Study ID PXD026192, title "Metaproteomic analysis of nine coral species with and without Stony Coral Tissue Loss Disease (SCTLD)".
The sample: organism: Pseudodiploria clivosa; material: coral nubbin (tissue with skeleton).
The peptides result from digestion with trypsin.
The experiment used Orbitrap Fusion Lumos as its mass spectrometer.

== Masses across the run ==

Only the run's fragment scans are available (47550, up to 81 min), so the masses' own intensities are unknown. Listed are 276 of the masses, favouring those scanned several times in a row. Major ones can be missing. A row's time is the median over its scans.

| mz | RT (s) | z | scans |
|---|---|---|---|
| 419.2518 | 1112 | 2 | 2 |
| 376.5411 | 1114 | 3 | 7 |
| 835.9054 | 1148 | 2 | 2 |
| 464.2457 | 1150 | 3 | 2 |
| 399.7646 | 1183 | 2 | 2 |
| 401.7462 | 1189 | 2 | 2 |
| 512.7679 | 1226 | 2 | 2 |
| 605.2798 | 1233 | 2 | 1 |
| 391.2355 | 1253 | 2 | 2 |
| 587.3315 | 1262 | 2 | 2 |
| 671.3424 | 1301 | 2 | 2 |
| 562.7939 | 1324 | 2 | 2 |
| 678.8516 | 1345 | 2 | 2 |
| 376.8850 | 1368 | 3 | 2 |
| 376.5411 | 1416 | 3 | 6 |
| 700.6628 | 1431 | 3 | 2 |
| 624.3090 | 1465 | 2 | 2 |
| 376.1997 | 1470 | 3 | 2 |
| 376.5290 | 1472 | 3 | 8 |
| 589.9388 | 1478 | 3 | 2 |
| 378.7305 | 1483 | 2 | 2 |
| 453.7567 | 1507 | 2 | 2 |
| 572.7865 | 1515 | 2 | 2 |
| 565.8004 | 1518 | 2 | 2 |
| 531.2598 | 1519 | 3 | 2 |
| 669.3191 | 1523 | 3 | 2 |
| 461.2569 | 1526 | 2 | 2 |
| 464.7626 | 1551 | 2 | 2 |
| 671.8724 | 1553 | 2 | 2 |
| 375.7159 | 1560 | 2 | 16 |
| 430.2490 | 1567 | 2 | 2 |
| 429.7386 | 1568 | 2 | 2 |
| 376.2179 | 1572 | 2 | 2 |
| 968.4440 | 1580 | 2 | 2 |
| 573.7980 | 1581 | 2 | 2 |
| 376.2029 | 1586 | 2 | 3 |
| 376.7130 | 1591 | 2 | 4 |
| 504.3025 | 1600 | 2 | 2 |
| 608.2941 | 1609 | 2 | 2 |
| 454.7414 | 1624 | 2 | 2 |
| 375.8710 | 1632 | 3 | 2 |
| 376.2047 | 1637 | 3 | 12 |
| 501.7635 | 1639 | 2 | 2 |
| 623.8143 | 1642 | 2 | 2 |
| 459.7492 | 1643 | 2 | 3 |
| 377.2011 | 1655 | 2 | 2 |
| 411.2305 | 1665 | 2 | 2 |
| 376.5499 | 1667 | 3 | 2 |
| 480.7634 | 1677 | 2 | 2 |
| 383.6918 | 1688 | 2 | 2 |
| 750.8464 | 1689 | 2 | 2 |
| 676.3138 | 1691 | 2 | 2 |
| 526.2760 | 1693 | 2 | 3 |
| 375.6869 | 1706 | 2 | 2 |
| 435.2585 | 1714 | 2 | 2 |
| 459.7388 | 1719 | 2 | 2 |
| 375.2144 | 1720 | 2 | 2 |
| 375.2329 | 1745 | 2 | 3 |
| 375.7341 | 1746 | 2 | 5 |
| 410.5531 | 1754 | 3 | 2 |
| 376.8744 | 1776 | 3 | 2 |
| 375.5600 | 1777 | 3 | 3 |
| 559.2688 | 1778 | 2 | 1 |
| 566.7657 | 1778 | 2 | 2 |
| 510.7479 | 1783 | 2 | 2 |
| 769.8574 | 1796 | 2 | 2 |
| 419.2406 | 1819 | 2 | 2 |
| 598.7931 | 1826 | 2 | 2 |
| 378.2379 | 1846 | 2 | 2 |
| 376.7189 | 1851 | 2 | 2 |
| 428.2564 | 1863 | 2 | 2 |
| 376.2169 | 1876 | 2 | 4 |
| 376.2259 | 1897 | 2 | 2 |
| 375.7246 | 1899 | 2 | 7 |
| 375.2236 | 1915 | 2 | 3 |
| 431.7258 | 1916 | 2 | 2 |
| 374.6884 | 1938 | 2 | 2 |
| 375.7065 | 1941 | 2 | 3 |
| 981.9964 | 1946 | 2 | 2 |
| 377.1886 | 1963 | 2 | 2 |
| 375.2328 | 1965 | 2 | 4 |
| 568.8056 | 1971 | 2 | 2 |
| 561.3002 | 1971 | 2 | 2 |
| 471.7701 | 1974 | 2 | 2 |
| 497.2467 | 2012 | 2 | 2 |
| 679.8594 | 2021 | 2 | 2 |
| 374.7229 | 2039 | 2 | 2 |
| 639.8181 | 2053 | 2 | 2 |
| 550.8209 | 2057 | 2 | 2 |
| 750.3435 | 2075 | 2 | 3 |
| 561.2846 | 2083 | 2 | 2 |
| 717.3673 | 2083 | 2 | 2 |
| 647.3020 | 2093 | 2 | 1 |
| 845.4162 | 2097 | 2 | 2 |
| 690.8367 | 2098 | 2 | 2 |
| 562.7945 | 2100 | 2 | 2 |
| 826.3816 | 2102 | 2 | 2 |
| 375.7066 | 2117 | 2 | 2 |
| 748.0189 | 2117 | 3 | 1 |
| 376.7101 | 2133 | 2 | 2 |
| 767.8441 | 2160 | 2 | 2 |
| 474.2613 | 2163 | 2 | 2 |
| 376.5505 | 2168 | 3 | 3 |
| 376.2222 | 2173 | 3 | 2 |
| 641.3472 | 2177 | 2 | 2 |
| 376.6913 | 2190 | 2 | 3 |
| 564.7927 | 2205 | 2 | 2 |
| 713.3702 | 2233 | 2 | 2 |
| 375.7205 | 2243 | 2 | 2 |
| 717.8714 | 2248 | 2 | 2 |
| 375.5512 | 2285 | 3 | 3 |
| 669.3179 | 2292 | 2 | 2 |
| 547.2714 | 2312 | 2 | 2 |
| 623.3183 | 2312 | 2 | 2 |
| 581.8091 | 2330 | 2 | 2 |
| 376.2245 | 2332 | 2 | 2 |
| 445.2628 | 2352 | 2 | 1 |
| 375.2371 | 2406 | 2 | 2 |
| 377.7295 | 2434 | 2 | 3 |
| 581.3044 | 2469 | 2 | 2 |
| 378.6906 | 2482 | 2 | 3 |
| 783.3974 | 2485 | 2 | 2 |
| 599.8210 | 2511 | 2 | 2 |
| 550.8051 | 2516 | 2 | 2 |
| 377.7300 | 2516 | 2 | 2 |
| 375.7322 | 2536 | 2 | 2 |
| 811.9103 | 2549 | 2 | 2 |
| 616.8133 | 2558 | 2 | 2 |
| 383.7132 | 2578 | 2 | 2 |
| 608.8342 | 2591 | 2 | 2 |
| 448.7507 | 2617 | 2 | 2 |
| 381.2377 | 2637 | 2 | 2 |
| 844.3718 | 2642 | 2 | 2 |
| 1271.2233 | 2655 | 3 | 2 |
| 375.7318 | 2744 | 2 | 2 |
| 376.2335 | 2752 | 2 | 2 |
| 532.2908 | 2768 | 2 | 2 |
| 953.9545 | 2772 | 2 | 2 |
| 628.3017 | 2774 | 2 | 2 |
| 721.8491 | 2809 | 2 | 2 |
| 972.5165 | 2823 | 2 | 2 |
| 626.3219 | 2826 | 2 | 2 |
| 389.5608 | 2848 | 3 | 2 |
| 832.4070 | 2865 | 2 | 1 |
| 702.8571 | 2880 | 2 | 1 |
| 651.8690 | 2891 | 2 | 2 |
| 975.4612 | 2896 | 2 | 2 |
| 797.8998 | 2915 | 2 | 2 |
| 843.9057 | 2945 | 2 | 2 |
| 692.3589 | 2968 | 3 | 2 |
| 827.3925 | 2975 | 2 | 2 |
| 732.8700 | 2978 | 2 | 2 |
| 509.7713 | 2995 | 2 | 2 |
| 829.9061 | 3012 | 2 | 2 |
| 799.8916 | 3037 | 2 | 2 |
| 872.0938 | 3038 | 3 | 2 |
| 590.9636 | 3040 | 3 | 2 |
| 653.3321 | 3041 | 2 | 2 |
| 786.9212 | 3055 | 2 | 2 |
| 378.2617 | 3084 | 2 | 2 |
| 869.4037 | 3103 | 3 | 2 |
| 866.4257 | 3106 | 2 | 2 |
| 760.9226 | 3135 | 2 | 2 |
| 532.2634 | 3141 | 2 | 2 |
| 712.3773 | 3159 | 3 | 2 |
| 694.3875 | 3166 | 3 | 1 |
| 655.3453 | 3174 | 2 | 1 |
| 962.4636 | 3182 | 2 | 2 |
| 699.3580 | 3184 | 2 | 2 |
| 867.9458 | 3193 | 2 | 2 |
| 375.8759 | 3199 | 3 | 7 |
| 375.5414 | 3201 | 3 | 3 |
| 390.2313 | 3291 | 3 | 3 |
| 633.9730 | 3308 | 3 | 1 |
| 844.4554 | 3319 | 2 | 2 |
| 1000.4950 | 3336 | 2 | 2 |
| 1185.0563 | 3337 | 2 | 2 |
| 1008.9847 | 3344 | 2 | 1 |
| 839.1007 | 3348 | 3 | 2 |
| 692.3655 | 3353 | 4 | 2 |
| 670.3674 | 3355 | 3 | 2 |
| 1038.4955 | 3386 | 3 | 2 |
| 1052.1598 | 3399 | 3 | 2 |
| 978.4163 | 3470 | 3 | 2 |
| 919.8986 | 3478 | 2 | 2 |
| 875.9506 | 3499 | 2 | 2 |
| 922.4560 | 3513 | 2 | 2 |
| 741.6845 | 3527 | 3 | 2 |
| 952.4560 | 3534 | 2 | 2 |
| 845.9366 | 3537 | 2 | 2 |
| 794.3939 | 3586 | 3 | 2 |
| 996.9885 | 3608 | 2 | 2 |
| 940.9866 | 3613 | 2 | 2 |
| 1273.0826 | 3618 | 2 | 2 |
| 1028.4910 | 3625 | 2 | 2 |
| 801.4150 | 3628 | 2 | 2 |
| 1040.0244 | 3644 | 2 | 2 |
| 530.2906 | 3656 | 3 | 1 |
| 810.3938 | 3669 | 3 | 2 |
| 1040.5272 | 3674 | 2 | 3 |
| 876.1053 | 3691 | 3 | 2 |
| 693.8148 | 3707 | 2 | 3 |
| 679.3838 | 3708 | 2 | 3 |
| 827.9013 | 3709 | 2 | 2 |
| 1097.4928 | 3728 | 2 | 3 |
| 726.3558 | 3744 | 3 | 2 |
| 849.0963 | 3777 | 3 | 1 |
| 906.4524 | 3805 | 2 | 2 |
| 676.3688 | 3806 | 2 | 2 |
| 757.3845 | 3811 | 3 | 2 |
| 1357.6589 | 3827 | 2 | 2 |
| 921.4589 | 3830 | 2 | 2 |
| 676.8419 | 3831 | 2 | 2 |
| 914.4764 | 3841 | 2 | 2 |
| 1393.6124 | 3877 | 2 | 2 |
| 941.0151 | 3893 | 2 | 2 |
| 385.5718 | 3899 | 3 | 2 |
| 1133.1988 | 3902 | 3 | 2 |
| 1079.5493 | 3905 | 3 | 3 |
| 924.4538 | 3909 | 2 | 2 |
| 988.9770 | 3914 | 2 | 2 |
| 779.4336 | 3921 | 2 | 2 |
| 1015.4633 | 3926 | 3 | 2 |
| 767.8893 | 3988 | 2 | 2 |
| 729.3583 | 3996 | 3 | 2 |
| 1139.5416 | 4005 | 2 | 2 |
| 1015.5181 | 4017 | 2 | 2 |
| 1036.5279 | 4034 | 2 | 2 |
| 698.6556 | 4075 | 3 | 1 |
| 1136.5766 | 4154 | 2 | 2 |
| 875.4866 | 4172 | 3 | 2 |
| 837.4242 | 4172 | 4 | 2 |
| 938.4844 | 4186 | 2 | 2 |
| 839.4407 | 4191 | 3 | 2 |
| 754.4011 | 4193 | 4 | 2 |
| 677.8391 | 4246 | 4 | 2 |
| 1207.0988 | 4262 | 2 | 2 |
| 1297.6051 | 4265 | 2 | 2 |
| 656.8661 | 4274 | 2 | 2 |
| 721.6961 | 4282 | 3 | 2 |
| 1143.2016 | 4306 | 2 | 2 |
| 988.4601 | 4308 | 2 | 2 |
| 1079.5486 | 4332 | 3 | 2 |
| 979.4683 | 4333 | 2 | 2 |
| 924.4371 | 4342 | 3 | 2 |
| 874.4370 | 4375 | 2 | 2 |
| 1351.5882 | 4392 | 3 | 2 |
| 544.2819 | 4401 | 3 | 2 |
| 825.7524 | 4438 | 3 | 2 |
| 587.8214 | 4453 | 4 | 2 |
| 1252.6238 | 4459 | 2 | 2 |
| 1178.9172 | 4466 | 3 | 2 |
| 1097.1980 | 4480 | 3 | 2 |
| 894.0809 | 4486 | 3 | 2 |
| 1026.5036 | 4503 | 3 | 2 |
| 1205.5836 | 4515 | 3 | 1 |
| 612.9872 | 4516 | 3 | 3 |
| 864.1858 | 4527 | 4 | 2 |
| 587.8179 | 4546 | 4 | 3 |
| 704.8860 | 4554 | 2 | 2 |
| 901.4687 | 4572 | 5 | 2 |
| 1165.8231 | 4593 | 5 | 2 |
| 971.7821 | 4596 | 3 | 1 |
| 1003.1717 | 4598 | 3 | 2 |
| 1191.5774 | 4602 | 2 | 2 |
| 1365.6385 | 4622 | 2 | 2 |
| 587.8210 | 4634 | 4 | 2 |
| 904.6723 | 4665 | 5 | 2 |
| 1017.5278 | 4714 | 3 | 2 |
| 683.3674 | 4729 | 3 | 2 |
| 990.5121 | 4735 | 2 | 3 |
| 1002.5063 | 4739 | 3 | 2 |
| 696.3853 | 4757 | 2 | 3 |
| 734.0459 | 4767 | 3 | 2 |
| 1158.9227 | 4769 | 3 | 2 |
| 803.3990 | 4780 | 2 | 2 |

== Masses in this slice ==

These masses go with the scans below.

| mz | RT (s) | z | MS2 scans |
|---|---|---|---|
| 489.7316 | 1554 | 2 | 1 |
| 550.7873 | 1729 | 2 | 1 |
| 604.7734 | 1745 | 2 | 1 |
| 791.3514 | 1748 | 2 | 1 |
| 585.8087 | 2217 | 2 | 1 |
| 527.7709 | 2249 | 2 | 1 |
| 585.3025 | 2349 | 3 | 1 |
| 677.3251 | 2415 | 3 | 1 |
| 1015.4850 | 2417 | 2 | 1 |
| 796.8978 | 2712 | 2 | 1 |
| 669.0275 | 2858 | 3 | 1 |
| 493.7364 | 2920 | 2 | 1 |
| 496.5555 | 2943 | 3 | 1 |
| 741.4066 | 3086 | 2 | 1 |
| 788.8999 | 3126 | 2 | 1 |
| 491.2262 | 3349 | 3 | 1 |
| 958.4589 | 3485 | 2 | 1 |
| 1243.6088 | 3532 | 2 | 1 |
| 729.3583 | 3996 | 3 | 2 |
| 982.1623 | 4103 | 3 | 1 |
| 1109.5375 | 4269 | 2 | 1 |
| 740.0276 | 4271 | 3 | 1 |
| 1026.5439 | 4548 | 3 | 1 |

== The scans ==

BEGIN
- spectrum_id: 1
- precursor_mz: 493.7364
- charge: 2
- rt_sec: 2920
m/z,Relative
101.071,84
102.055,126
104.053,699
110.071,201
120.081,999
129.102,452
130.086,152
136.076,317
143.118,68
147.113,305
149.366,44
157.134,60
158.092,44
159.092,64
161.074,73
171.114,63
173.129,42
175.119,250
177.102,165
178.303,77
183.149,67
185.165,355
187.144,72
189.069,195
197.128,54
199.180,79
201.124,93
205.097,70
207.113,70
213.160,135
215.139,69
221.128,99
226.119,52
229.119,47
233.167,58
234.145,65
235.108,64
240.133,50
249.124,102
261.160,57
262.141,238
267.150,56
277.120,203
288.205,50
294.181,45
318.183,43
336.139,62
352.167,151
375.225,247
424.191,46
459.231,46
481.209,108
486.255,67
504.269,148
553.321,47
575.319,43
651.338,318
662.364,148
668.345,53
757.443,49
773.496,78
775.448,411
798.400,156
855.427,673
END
Peaks accounted for:
y(1)	147.11
y(2)	262.14
y(3)	375.23
y(4)	504.27
y(5)	651.34
y(6)	798.40
y(7)	855.43
b(2)	189.07
b(3)	336.14
y(1)-H2O	129.10
y(1)-NH3	130.09
y(4)-H2O	486.26
a(2)	161.07
internal-GF-CO	177.10
internal-LD-CO	201.12
internal-GF	205.10
internal-LD	229.12
internal-FE-CO	249.12
internal-FE	277.12
internal-GFF	352.17
internal-FFE	424.19
internal-GFFE	481.21
imm E	102.06
imm M	104.05
imm F	120.08
Candidate: MGFFELDK - 99%

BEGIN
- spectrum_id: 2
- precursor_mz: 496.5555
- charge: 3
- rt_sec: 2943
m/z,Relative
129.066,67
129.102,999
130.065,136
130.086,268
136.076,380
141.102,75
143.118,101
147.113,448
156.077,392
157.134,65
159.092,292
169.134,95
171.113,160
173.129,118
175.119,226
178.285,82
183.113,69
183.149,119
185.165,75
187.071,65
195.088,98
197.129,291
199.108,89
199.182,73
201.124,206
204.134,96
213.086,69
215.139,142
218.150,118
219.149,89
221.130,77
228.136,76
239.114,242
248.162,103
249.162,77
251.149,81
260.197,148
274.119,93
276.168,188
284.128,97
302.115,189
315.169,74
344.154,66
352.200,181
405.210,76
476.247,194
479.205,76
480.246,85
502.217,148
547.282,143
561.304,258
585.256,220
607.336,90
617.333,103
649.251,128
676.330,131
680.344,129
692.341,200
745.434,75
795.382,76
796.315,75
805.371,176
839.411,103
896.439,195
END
Peaks accounted for:
y(1)	147.11
y(2)	260.20
y(4)	561.30
y(5)	692.34
y(6)	839.41
b(4)	502.22
b(5)	649.25
b(6)	796.32
y(1)-H2O	129.10
y(1)-NH3	130.09
b(5)-CH4SO	585.26
imm W	159.09
Candidate: KDQ[Deamidated]EM[Oxidation]FMDWIK - 95%

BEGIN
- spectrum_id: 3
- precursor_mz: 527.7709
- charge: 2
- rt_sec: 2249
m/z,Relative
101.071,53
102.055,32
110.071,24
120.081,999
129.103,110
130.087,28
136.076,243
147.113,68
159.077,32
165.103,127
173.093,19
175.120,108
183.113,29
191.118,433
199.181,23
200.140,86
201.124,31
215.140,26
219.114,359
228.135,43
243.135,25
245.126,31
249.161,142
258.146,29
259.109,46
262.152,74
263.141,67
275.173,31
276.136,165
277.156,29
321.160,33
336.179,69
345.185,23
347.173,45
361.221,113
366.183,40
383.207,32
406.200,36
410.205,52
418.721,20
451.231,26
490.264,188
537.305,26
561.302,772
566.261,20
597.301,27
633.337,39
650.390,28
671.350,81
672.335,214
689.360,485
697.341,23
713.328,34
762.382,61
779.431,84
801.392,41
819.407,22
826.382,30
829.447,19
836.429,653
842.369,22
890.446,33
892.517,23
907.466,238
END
Peaks accounted for:
y(1)	175.12
y(2)	262.15
y(3)	361.22
y(4)	490.26
y(5)	561.30
y(6)	689.36
y(6)^2+	345.19
y(7)	836.43
y(7)^2+	418.72
y(8)	907.47
b(2)	219.11
b(3)	366.18
y(2)-NH3	245.13
y(6)-H2O	671.35
y(6)-NH3	672.34
y(6)-H2O^2+	336.18
y(7)-NH3	819.41
y(7)-NH3^2+	410.21
y(8)-NH3	890.45
a(2)	191.12
internal-FQ	276.14
internal-AFQ	347.17
imm Q	101.07
imm E	102.06
imm F	120.08
Candidate: FAFQAEVSR - 99%

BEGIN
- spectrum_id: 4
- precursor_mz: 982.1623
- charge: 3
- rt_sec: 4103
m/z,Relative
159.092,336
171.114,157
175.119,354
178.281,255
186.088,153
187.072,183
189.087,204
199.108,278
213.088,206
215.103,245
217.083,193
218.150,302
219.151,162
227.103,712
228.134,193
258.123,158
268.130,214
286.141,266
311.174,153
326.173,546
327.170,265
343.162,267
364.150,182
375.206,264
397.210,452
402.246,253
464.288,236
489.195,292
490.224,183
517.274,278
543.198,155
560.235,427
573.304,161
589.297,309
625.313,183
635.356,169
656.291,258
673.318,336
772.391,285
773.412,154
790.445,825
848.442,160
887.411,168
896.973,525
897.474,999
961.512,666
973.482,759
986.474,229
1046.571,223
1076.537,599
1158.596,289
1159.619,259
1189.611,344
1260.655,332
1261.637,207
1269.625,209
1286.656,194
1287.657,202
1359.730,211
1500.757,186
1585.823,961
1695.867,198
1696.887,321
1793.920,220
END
Peaks accounted for: nothing assigned
Candidate: not identified

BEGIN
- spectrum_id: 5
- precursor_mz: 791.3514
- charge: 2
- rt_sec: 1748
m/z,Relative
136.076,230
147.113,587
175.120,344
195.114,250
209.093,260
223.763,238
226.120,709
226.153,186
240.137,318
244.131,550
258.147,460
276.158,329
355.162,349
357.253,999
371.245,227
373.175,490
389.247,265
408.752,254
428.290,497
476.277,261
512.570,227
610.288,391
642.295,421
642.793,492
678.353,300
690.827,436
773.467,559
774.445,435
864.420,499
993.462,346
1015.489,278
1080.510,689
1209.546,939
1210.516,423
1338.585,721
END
Peaks accounted for:
y(1)	147.11
y(2)	276.16
y(3)	389.25
y(4)	476.28
y(6)	678.35
y(8)	864.42
y(9)	993.46
y(11)	1209.55
y(12)	1338.59
b(2)	244.13
b(3)	373.18
y(2)-H2O	258.15
b(2)-H2O	226.12
b(3)-H2O	355.16
Candidate: DKEDTEAN[Deamidated]MASLEK - 98%

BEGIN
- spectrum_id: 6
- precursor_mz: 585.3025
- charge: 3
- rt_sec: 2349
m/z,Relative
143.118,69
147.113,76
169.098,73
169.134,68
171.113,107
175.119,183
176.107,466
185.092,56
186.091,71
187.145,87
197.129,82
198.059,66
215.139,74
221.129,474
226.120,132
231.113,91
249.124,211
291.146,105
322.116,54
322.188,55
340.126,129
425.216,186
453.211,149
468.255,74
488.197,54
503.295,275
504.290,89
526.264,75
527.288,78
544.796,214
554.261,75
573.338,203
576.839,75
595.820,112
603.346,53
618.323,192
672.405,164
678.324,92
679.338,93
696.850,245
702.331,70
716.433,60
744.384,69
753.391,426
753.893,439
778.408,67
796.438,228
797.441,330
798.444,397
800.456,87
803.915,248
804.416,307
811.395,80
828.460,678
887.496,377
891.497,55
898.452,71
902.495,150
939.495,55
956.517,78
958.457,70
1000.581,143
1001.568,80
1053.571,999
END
Peaks accounted for:
y(1)	175.12
y(4)	503.30
y(5)	618.32
y(7)	828.46
y(8)	956.52
y(9)	1053.57
y(9)^2+	527.29
y(10)^2+	595.82
y(12)^2+	696.85
y(13)^2+	753.39
y(14)^2+	803.92
b(2)	249.12
y(8)-NH3	939.50
y(13)-H2O^2+	744.38
b(2)-H2O	231.11
a(2)	221.13
internal-TI-CO	187.15
internal-TI-H2O	197.13
internal-TI	215.14
internal-PQ	226.12
internal-SDH-H2O	322.12
internal-SDH	340.13
internal-ISDH	453.21
y(13)^2+ M+1	753.89
y(14)^2+ M+1	804.42
Candidate: FTISDHPQPIDSQLR - 99%

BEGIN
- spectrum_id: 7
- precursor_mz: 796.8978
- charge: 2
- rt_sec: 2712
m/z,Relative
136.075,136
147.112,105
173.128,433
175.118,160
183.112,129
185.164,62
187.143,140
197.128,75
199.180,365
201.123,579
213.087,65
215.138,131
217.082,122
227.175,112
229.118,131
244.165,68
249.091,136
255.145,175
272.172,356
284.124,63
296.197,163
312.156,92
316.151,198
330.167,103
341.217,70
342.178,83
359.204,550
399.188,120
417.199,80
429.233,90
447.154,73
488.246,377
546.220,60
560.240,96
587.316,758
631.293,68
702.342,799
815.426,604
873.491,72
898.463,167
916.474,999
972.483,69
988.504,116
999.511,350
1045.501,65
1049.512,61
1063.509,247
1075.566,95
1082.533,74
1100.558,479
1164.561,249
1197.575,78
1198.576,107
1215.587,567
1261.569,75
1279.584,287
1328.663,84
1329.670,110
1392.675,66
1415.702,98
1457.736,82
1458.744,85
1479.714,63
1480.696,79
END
Peaks accounted for:
y(1)	175.12
y(2)	272.17
y(3)	359.20
y(4)	488.25
y(5)	587.32
y(6)	702.34
y(7)	815.43
y(8)	916.47
y(9)	1063.51
y(10)	1164.56
y(11)	1279.58
y(12)	1392.68
b(2)	201.12
b(4)	429.23
y(2)-NH3	255.15
y(3)-NH3	342.18
y(8)-H2O	898.46
y(9)-CH4SO	999.51
y(9)-H2O	1045.50
y(10)-CH4SO	1100.56
y(11)-CH4SO	1215.59
y(11)-H2O	1261.57
y(11)-H2O^2+	631.29
y(12)-CH4SO	1328.66
y(13)-CH4SO	1415.70
b(2)-H2O	183.11
b(3)-H2O	296.20
a(2)	173.13
internal-TL-CO	187.14
internal-TL-H2O	197.13
internal-TL	215.14
internal-N[Deamidated]T	217.08
internal-LN[Deamidated]	229.12
internal-TM[Oxidation]	249.09
internal-LN[Deamidated]T-H2O	312.16
internal-SLN[Deamidated]	316.15
internal-LN[Deamidated]T	330.17
internal-SLN[Deamidated]T	417.20
y(12)-CH4SO M+1	1329.67
Candidate: ISLN[Deamidated]TM[Oxidation]TLN[Deamidated]VESPR - 99%

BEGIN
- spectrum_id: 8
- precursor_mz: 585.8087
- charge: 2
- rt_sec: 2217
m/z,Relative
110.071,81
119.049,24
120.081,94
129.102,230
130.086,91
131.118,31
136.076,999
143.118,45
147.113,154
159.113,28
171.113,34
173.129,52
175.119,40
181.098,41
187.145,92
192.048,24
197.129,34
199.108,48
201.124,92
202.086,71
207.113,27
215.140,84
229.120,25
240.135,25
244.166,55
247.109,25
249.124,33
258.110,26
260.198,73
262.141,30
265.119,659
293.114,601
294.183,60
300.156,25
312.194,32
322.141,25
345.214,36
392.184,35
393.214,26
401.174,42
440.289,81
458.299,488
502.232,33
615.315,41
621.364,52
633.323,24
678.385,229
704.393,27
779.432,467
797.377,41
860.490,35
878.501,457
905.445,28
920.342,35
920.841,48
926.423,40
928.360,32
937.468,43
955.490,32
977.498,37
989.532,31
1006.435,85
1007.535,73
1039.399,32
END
Peaks accounted for:
y(1)	147.11
y(2)	260.20
y(4)	458.30
y(5)	621.36
y(6)	678.39
y(7)	779.43
y(8)	878.50
y(9)	1007.54
b(2)	293.11
b(3)	392.18
y(1)-H2O	129.10
y(1)-NH3	130.09
y(4)-H2O	440.29
y(8)-H2O	860.49
y(9)-H2O	989.53
a(2)	265.12
internal-PT-CO	171.11
internal-VT-CO	173.13
internal-PT-H2O	181.10
internal-TL-CO	187.15
internal-TL-H2O	197.13
internal-PT	199.11
internal-VT	201.12
internal-TL	215.14
internal-EV	229.12
internal-PTL-H2O	294.18
internal-PTL	312.19
internal-TGY	322.14
imm Y	136.08
Candidate: YEVTGYPTLK - 99%

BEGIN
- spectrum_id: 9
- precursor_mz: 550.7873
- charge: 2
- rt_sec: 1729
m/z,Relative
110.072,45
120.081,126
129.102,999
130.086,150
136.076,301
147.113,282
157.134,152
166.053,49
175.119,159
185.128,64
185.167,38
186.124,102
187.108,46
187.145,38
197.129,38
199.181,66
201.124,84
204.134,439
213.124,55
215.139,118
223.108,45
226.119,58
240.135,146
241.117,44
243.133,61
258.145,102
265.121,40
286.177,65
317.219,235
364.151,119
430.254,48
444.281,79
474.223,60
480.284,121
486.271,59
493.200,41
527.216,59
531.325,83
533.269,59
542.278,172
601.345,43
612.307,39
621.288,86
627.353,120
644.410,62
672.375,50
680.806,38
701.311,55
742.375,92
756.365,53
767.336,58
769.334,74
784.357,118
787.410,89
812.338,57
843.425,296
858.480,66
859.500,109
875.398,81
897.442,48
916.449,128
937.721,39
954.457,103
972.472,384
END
Peaks accounted for:
y(1)	147.11
y(2)	204.13
y(3)	317.22
y(4)	480.28
y(5)	627.35
y(6)	742.38
y(7)	843.43
y(8)	972.47
b(2)	258.15
b(4)	474.22
b(5)	621.29
b(6)	784.36
b(7)	897.44
b(8)	954.46
y(1)-H2O	129.10
y(1)-NH3	130.09
y(2)-H2O	186.12
y(2)-NH3	187.11
b(2)-H2O	240.14
b(2)-NH3	241.12
b(6)-NH3	767.34
precursor-NH3^2+	542.28
internal-TDF	364.15
internal-TDFY	527.22
imm F	120.08
imm Y	136.08
Candidate: KETDFYLGK - 99%

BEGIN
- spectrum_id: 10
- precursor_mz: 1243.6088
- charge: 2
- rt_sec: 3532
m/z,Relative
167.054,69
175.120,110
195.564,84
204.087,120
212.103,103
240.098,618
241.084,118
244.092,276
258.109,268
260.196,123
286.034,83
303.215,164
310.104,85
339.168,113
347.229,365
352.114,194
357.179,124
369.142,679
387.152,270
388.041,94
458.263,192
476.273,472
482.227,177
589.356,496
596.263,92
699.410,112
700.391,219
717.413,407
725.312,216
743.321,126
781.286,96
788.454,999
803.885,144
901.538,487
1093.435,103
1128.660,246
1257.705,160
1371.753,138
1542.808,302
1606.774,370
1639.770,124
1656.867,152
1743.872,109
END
Peaks accounted for: nothing assigned
Candidate: unidentified

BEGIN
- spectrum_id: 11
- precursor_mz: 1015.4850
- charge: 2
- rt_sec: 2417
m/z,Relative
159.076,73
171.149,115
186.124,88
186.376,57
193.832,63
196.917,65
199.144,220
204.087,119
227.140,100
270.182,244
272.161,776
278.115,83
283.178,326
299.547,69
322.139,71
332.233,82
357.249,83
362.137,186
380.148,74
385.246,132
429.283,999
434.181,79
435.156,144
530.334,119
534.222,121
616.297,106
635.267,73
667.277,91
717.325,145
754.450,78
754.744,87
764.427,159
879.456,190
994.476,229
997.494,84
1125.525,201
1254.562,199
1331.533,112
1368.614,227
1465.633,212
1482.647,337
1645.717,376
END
Peaks accounted for:
y(3)	332.23
y(4)	429.28
y(5)	530.33
y(7)	764.43
y(8)	879.46
y(9)	994.48
y(10)	1125.53
y(11)	1254.56
y(12)	1368.61
y(13)	1482.65
y(14)	1645.72
b(2)	159.08
b(3)	272.16
b(4)	385.25
y(13)-NH3	1465.63
a(4)	357.25
internal-GK	186.12
internal-YN	278.12
internal-PGK	283.18
Candidate: TGIIYNNEMDDFSTPGKK - 99%

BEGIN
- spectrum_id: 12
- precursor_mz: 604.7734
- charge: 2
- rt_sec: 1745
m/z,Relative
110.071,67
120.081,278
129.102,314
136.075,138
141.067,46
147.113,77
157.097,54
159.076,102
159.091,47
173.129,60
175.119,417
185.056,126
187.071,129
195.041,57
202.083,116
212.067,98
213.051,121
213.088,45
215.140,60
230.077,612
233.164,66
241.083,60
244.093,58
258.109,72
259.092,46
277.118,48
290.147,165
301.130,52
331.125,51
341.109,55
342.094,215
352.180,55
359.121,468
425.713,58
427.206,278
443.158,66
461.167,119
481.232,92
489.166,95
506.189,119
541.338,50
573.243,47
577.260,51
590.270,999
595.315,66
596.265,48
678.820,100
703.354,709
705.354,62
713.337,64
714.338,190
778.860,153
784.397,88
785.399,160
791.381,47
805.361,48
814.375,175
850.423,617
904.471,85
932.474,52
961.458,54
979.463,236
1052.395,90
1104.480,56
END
Peaks accounted for:
y(1)	175.12
y(2)	290.15
y(3)	427.21
y(4)	590.27
y(5)	703.35
y(5)^2+	352.18
y(6)	850.42
y(6)^2+	425.71
y(7)	979.46
b(2)	230.08
b(3)	359.12
b(4)	506.19
y(4)-NH3	573.24
y(7)-H2O	961.46
y(7)-H2O^2+	481.23
b(2)-H2O	212.07
b(2)-NH3	213.05
b(3)-H2O	341.11
b(3)-NH3	342.09
b(4)-NH3	489.17
a(2)	202.08
a(3)	331.13
internal-NE	244.09
internal-EF	277.12
internal-YH	301.13
imm H	110.07
imm F	120.08
imm Y	136.08
Candidate: DNEFIYHDR - 99%

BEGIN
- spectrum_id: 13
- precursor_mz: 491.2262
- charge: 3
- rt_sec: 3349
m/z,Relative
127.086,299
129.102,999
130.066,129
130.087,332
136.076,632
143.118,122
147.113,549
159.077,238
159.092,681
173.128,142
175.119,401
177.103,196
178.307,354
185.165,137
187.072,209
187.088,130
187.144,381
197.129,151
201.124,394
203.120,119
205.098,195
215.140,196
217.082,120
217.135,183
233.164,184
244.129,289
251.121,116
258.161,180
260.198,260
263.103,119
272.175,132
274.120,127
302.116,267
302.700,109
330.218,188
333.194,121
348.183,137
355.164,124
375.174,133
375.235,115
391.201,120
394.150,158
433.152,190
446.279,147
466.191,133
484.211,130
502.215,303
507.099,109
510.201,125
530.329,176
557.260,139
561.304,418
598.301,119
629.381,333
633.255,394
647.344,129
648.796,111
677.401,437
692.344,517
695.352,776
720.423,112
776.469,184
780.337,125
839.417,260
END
Relative to scan 2, the neutral mass is about 15.99 Da lighter. The peaks in common include scan 2's b(4), y(1), y(2), y(4), y(5) and y(6). Moved by the same mass: that scan's b(5) to 633.26.
Peaks accounted for:
y(1)	147.11
y(2)	260.20
y(3)	446.28
y(4)	561.30
y(5)	692.34
y(6)	839.42
b(2)	244.13
b(3)^2+	187.09
b(4)	502.22
b(5)	633.26
y(1)-H2O	129.10
y(1)-NH3	130.09
b(3)-H2O	355.16
internal-MDW	433.15
imm W	159.09
Candidate: KDQ[Deamidated]EMFMDWIK - 95%

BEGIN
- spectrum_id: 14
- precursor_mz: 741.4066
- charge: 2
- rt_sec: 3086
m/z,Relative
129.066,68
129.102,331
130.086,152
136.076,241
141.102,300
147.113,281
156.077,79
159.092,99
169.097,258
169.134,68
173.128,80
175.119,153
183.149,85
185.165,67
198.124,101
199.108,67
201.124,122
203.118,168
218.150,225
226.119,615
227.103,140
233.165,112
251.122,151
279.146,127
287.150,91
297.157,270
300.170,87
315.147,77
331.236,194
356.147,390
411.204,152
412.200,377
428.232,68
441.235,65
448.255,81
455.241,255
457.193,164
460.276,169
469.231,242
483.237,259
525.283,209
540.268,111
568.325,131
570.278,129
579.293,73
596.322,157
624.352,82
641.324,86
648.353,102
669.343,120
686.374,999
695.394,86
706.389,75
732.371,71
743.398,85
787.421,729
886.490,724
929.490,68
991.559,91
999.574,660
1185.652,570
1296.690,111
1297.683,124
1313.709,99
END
Peaks accounted for: nothing assigned
Candidate: no peptide assigned

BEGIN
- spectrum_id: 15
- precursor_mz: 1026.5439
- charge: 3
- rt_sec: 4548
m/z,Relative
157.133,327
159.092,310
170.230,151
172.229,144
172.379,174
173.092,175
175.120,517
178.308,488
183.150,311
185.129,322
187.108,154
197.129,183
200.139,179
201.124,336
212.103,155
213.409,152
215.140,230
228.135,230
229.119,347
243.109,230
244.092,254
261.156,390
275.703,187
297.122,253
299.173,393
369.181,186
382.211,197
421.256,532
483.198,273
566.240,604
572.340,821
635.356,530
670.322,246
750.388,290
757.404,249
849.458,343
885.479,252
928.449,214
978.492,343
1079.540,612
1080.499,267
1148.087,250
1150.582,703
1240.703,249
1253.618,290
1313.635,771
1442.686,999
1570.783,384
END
Peaks accounted for:
y(1)	175.12
y(3)	421.26
y(5)	635.36
y(6)	750.39
y(7)	849.46
y(8)	978.49
y(9)	1079.54
y(10)	1150.58
y(11)	1313.64
y(12)	1442.69
y(13)	1570.78
y(20)^2+	1148.09
b(2)	185.13
b(3)	299.17
a(2)	157.13
internal-AT	173.09
internal-NI-CO	200.14
internal-EV-CO	201.12
internal-NI	228.14
internal-EV	229.12
internal-NQ	243.11
Candidate: LANQQNIAQVLAELKEYATEVDVDFVR as its M+1 isotope - 65%; or LANQQN[Deamidated]IAQVLAELKEYATEVDVDFVR - 20%; or LANQ[Deamidated]QNIAQVLAELKEYATEVDVDFVR - 5%

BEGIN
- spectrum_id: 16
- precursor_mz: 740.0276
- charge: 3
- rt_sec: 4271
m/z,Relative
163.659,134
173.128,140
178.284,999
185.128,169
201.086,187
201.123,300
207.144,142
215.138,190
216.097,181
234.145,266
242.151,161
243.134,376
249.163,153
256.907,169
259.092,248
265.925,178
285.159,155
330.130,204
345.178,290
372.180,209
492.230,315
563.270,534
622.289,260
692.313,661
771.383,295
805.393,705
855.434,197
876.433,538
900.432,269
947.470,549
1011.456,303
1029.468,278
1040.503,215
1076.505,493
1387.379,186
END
Peaks accounted for: nothing assigned
Candidate: no peptide assigned

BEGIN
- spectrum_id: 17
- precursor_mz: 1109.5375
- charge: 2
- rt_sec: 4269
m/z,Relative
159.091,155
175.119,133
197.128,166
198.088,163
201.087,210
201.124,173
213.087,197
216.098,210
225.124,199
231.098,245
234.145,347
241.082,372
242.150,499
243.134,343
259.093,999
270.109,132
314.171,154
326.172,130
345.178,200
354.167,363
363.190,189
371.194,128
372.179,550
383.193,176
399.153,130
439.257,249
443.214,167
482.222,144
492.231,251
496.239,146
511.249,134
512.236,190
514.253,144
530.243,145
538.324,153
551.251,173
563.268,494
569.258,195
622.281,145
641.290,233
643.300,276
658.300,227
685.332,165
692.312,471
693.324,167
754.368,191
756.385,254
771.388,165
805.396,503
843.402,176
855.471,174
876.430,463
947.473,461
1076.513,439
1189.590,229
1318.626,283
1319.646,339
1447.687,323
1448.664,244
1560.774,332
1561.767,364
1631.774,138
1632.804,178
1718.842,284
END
Peaks accounted for: nothing assigned
Candidate: unassigned

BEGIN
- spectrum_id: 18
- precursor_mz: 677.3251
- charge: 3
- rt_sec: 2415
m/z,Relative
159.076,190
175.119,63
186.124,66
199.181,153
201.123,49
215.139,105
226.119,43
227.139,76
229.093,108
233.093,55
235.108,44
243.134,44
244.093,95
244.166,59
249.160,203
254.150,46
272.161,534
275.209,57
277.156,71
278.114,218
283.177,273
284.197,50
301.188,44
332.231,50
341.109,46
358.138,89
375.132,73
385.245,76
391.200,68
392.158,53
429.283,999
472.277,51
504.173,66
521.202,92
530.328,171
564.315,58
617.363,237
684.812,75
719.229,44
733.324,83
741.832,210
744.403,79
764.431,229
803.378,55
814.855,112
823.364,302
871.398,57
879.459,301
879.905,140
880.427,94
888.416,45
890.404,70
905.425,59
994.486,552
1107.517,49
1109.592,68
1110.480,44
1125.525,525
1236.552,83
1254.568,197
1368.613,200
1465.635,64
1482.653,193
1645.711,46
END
The same neutral mass as scan 11, at another charge and at about the same time. Shared peaks include scan 11's y(7), y(8), y(9), y(10), y(11), y(12), y(13) and y(14).
Peaks accounted for:
y(2)	275.21
y(3)	332.23
y(4)	429.28
y(5)	530.33
y(6)	617.36
y(7)	764.43
y(8)	879.46
y(9)	994.49
y(10)	1125.53
y(11)	1254.57
y(12)	1368.61
y(12)^2+	684.81
y(13)	1482.65
y(13)^2+	741.83
y(14)	1645.71
y(14)^2+	823.36
y(15)^2+	879.91
b(2)	159.08
b(3)	272.16
b(4)	385.25
y(10)-H2O	1107.52
y(11)-H2O	1236.55
y(13)-NH3	1465.64
y(13)-NH3^2+	733.32
y(14)-NH3^2+	814.86
y(15)-NH3^2+	871.40
b(3)-H2O	254.15
b(8)-NH3	888.42
a(3)	244.17
internal-GK	186.12
internal-NN	229.09
internal-FS	235.11
internal-NE	244.09
internal-IY-CO	249.16
internal-IY	277.16
internal-YN	278.11
internal-PGK	283.18
internal-GII	284.20
internal-NNE	358.14
internal-NEM	375.13
internal-IYN	391.20
internal-YNN	392.16
internal-YNNE	521.20
Candidate: TGIIYNNEMDDFSTPGKK - 99%

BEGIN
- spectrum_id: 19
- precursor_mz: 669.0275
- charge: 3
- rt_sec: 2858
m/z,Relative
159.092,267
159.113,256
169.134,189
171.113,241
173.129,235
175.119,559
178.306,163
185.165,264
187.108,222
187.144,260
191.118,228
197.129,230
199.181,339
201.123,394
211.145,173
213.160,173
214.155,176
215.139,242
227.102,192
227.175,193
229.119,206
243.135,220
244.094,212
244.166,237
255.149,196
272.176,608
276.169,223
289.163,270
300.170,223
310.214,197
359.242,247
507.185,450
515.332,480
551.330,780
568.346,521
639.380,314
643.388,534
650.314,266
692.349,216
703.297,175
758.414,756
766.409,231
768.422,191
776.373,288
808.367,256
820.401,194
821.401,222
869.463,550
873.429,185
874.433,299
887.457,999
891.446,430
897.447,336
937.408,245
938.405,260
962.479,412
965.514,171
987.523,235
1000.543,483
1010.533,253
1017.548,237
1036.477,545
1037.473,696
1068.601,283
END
Peaks accounted for:
y(1)	175.12
y(3)	359.24
y(5)	515.33
y(6)	643.39
y(7)	758.41
y(8)	887.46
y(9)	1000.54
b(2)	243.14
b(8)-H2O	874.43
b(9)-H2O	987.52
a(2)	215.14
Candidate: Q[Deamidated]ISKDYGVLLEDQGVALR - 70%; or QISKDYGVLLEDQGVALR as its M+1 isotope - 15%; or other - 15%

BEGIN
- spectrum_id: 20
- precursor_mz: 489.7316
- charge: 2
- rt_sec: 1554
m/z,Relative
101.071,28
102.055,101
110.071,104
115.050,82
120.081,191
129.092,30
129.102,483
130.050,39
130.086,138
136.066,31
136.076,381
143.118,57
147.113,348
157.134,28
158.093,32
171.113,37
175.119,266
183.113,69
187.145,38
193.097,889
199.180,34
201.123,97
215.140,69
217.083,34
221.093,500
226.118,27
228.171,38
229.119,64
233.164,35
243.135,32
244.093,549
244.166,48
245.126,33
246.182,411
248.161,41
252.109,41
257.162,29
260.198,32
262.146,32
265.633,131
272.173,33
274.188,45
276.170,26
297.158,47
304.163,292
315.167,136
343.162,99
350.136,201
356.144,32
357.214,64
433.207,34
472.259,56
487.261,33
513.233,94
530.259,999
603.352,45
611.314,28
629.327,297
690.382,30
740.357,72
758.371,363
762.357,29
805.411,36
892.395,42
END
Peaks accounted for:
y(1)	175.12
y(2)	304.16
y(3)	433.21
y(4)	530.26
y(4)^2+	265.63
y(5)	629.33
y(5)^2+	315.17
y(6)	758.37
b(2)	221.09
b(3)	350.14
y(1)-NH3	158.09
y(4)-NH3	513.23
y(5)-H2O	611.31
y(6)-H2O	740.36
a(2)	193.10
internal-EV-CO	201.12
internal-EV	229.12
internal-PEE	356.14
imm E	102.06
imm Y	136.08
Candidate: GYEVPEER - 99%

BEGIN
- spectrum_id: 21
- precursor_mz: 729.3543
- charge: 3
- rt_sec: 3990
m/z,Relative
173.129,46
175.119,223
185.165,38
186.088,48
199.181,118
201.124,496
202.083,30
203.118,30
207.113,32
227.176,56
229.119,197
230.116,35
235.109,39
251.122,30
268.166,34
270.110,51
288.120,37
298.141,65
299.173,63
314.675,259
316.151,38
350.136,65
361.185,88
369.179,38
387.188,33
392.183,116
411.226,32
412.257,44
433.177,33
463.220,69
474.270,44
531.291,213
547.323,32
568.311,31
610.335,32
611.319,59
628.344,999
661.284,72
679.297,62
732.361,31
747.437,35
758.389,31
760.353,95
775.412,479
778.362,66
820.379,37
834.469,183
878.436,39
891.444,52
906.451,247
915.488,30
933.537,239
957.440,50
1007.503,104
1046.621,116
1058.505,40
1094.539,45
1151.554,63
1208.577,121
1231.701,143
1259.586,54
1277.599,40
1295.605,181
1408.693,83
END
Peaks accounted for:
y(1)	175.12
y(3)	361.19
y(4)	474.27
y(5)	531.29
y(6)	628.34
y(6)^2+	314.68
y(7)	775.41
y(8)	906.45
y(9)	1007.50
y(10)	1094.54
y(11)	1151.55
y(12)	1208.58
y(13)	1295.61
y(14)	1408.69
b(2)	229.12
b(3)	392.18
b(4)	463.22
b(6)	679.30
b(7)	778.36
b(8)	891.44
y(6)-H2O	610.34
y(6)-NH3	611.32
y(7)-NH3	758.39
y(13)-H2O	1277.60
b(6)-H2O	661.28
b(7)-H2O	760.35
a(2)	201.12
internal-SGG	202.08
internal-YA-CO	207.11
internal-YA	235.11
internal-PGI	268.17
internal-AN[Deamidated]T-H2O	270.11
internal-AN[Deamidated]T	288.12
internal-N[Deamidated]TV-H2O	298.14
internal-N[Deamidated]TV	316.15
internal-YAN[Deamidated]	350.14
internal-AN[Deamidated]TV	387.19
Candidate: DLYAN[Deamidated]TVLSGGSTMFPGIADR - 98%

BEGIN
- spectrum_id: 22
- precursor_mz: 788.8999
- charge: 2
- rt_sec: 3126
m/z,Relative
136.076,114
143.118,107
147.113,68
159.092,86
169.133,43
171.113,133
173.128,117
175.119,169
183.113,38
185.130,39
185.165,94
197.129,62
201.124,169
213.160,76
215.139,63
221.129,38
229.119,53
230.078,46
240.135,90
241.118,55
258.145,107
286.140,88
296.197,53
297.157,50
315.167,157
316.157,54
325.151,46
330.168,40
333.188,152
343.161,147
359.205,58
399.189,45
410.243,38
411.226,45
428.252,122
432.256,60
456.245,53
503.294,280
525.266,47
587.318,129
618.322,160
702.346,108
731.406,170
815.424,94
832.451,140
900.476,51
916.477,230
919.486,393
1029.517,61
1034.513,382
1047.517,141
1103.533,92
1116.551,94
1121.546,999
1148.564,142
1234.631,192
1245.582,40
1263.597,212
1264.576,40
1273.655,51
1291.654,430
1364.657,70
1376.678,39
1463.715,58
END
Against scan 7, the neutral mass is about 16.00 Da lighter. The peaks in common include scan 7's b(2), y(1), y(3), y(5), y(6), y(7) and y(8). Shifted by that mass: scan 7's y(9) to 1047.52, y(10) to 1148.56, y(11) to 1263.60, y(12) to 1376.68.
Peaks accounted for:
y(1)	175.12
y(3)	359.21
y(5)	587.32
y(6)	702.35
y(7)	815.42
y(8)	916.48
y(9)	1047.52
y(10)	1148.56
y(11)	1263.60
y(12)	1376.68
y(13)	1463.72
b(2)	201.12
y(9)-H2O	1029.52
y(11)-H2O	1245.58
b(2)-H2O	183.11
b(3)-H2O	296.20
b(4)-H2O	411.23
a(2)	173.13
internal-LN[Deamidated]T	330.17
Candidate: ISLN[Deamidated]TMTLN[Deamidated]VESPR - 99%

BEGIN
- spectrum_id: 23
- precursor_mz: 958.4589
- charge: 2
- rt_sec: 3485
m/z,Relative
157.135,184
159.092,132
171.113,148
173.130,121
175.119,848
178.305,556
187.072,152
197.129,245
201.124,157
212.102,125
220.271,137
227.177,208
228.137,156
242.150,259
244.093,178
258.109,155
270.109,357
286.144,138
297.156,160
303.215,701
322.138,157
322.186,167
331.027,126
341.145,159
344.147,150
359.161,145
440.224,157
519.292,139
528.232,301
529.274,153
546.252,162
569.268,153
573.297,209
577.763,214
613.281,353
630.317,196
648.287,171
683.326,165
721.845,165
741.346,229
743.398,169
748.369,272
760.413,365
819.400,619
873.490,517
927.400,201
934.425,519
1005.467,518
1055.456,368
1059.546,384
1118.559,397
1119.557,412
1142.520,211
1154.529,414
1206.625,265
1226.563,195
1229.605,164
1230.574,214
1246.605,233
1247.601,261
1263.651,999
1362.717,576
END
Peaks accounted for:
y(1)	175.12
y(2)	322.19
y(6)	760.41
y(7)	873.49
y(9)	1059.55
y(10)	1206.63
y(11)	1263.65
y(12)	1362.72
y(6)-NH3	743.40
y(11)-NH3	1246.61
b(3)-CH4SO	270.11
y(11)-NH3 M+1	1247.60
Candidate: GM[Oxidation]EGYVGFAN[Deamidated]LPNQVFR - 98%

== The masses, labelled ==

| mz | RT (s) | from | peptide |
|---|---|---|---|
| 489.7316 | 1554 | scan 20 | GYEVPEER |
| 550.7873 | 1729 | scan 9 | KETDFYLGK |
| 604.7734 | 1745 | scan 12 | DNEFIYHDR |
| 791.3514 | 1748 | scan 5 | DKEDTEAN[Deamidated]MASLEK |
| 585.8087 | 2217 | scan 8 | YEVTGYPTLK |
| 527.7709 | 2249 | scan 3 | FAFQAEVSR |
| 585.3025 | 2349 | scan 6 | FTISDHPQPIDSQLR |
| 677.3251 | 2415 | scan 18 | TGIIYNNEMDDFSTPGKK |
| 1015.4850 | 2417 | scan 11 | TGIIYNNEMDDFSTPGKK |
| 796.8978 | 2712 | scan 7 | ISLN[Deamidated]TM[Oxidation]TLN[Deamidated]VESPR |
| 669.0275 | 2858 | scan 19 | Q[Deamidated]ISKDYGVLLEDQGVALR (uncertain) |
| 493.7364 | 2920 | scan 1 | MGFFELDK |
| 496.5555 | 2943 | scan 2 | KDQ[Deamidated]EM[Oxidation]FMDWIK |
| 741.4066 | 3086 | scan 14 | unlabelled |
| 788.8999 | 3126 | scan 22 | ISLN[Deamidated]TMTLN[Deamidated]VESPR |
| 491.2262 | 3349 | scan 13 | KDQ[Deamidated]EMFMDWIK |
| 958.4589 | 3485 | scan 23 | GM[Oxidation]EGYVGFAN[Deamidated]LPNQVFR |
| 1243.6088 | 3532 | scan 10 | unlabelled |
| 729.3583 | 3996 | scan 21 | DLYAN[Deamidated]TVLSGGSTMFPGIADR |
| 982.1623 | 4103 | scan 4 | unlabelled |
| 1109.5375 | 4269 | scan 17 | unlabelled |
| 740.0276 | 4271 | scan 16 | unlabelled |
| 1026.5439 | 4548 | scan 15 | LANQQNIAQVLAELKEYATEVDVDFVR as its M+1 isotope (uncertain) |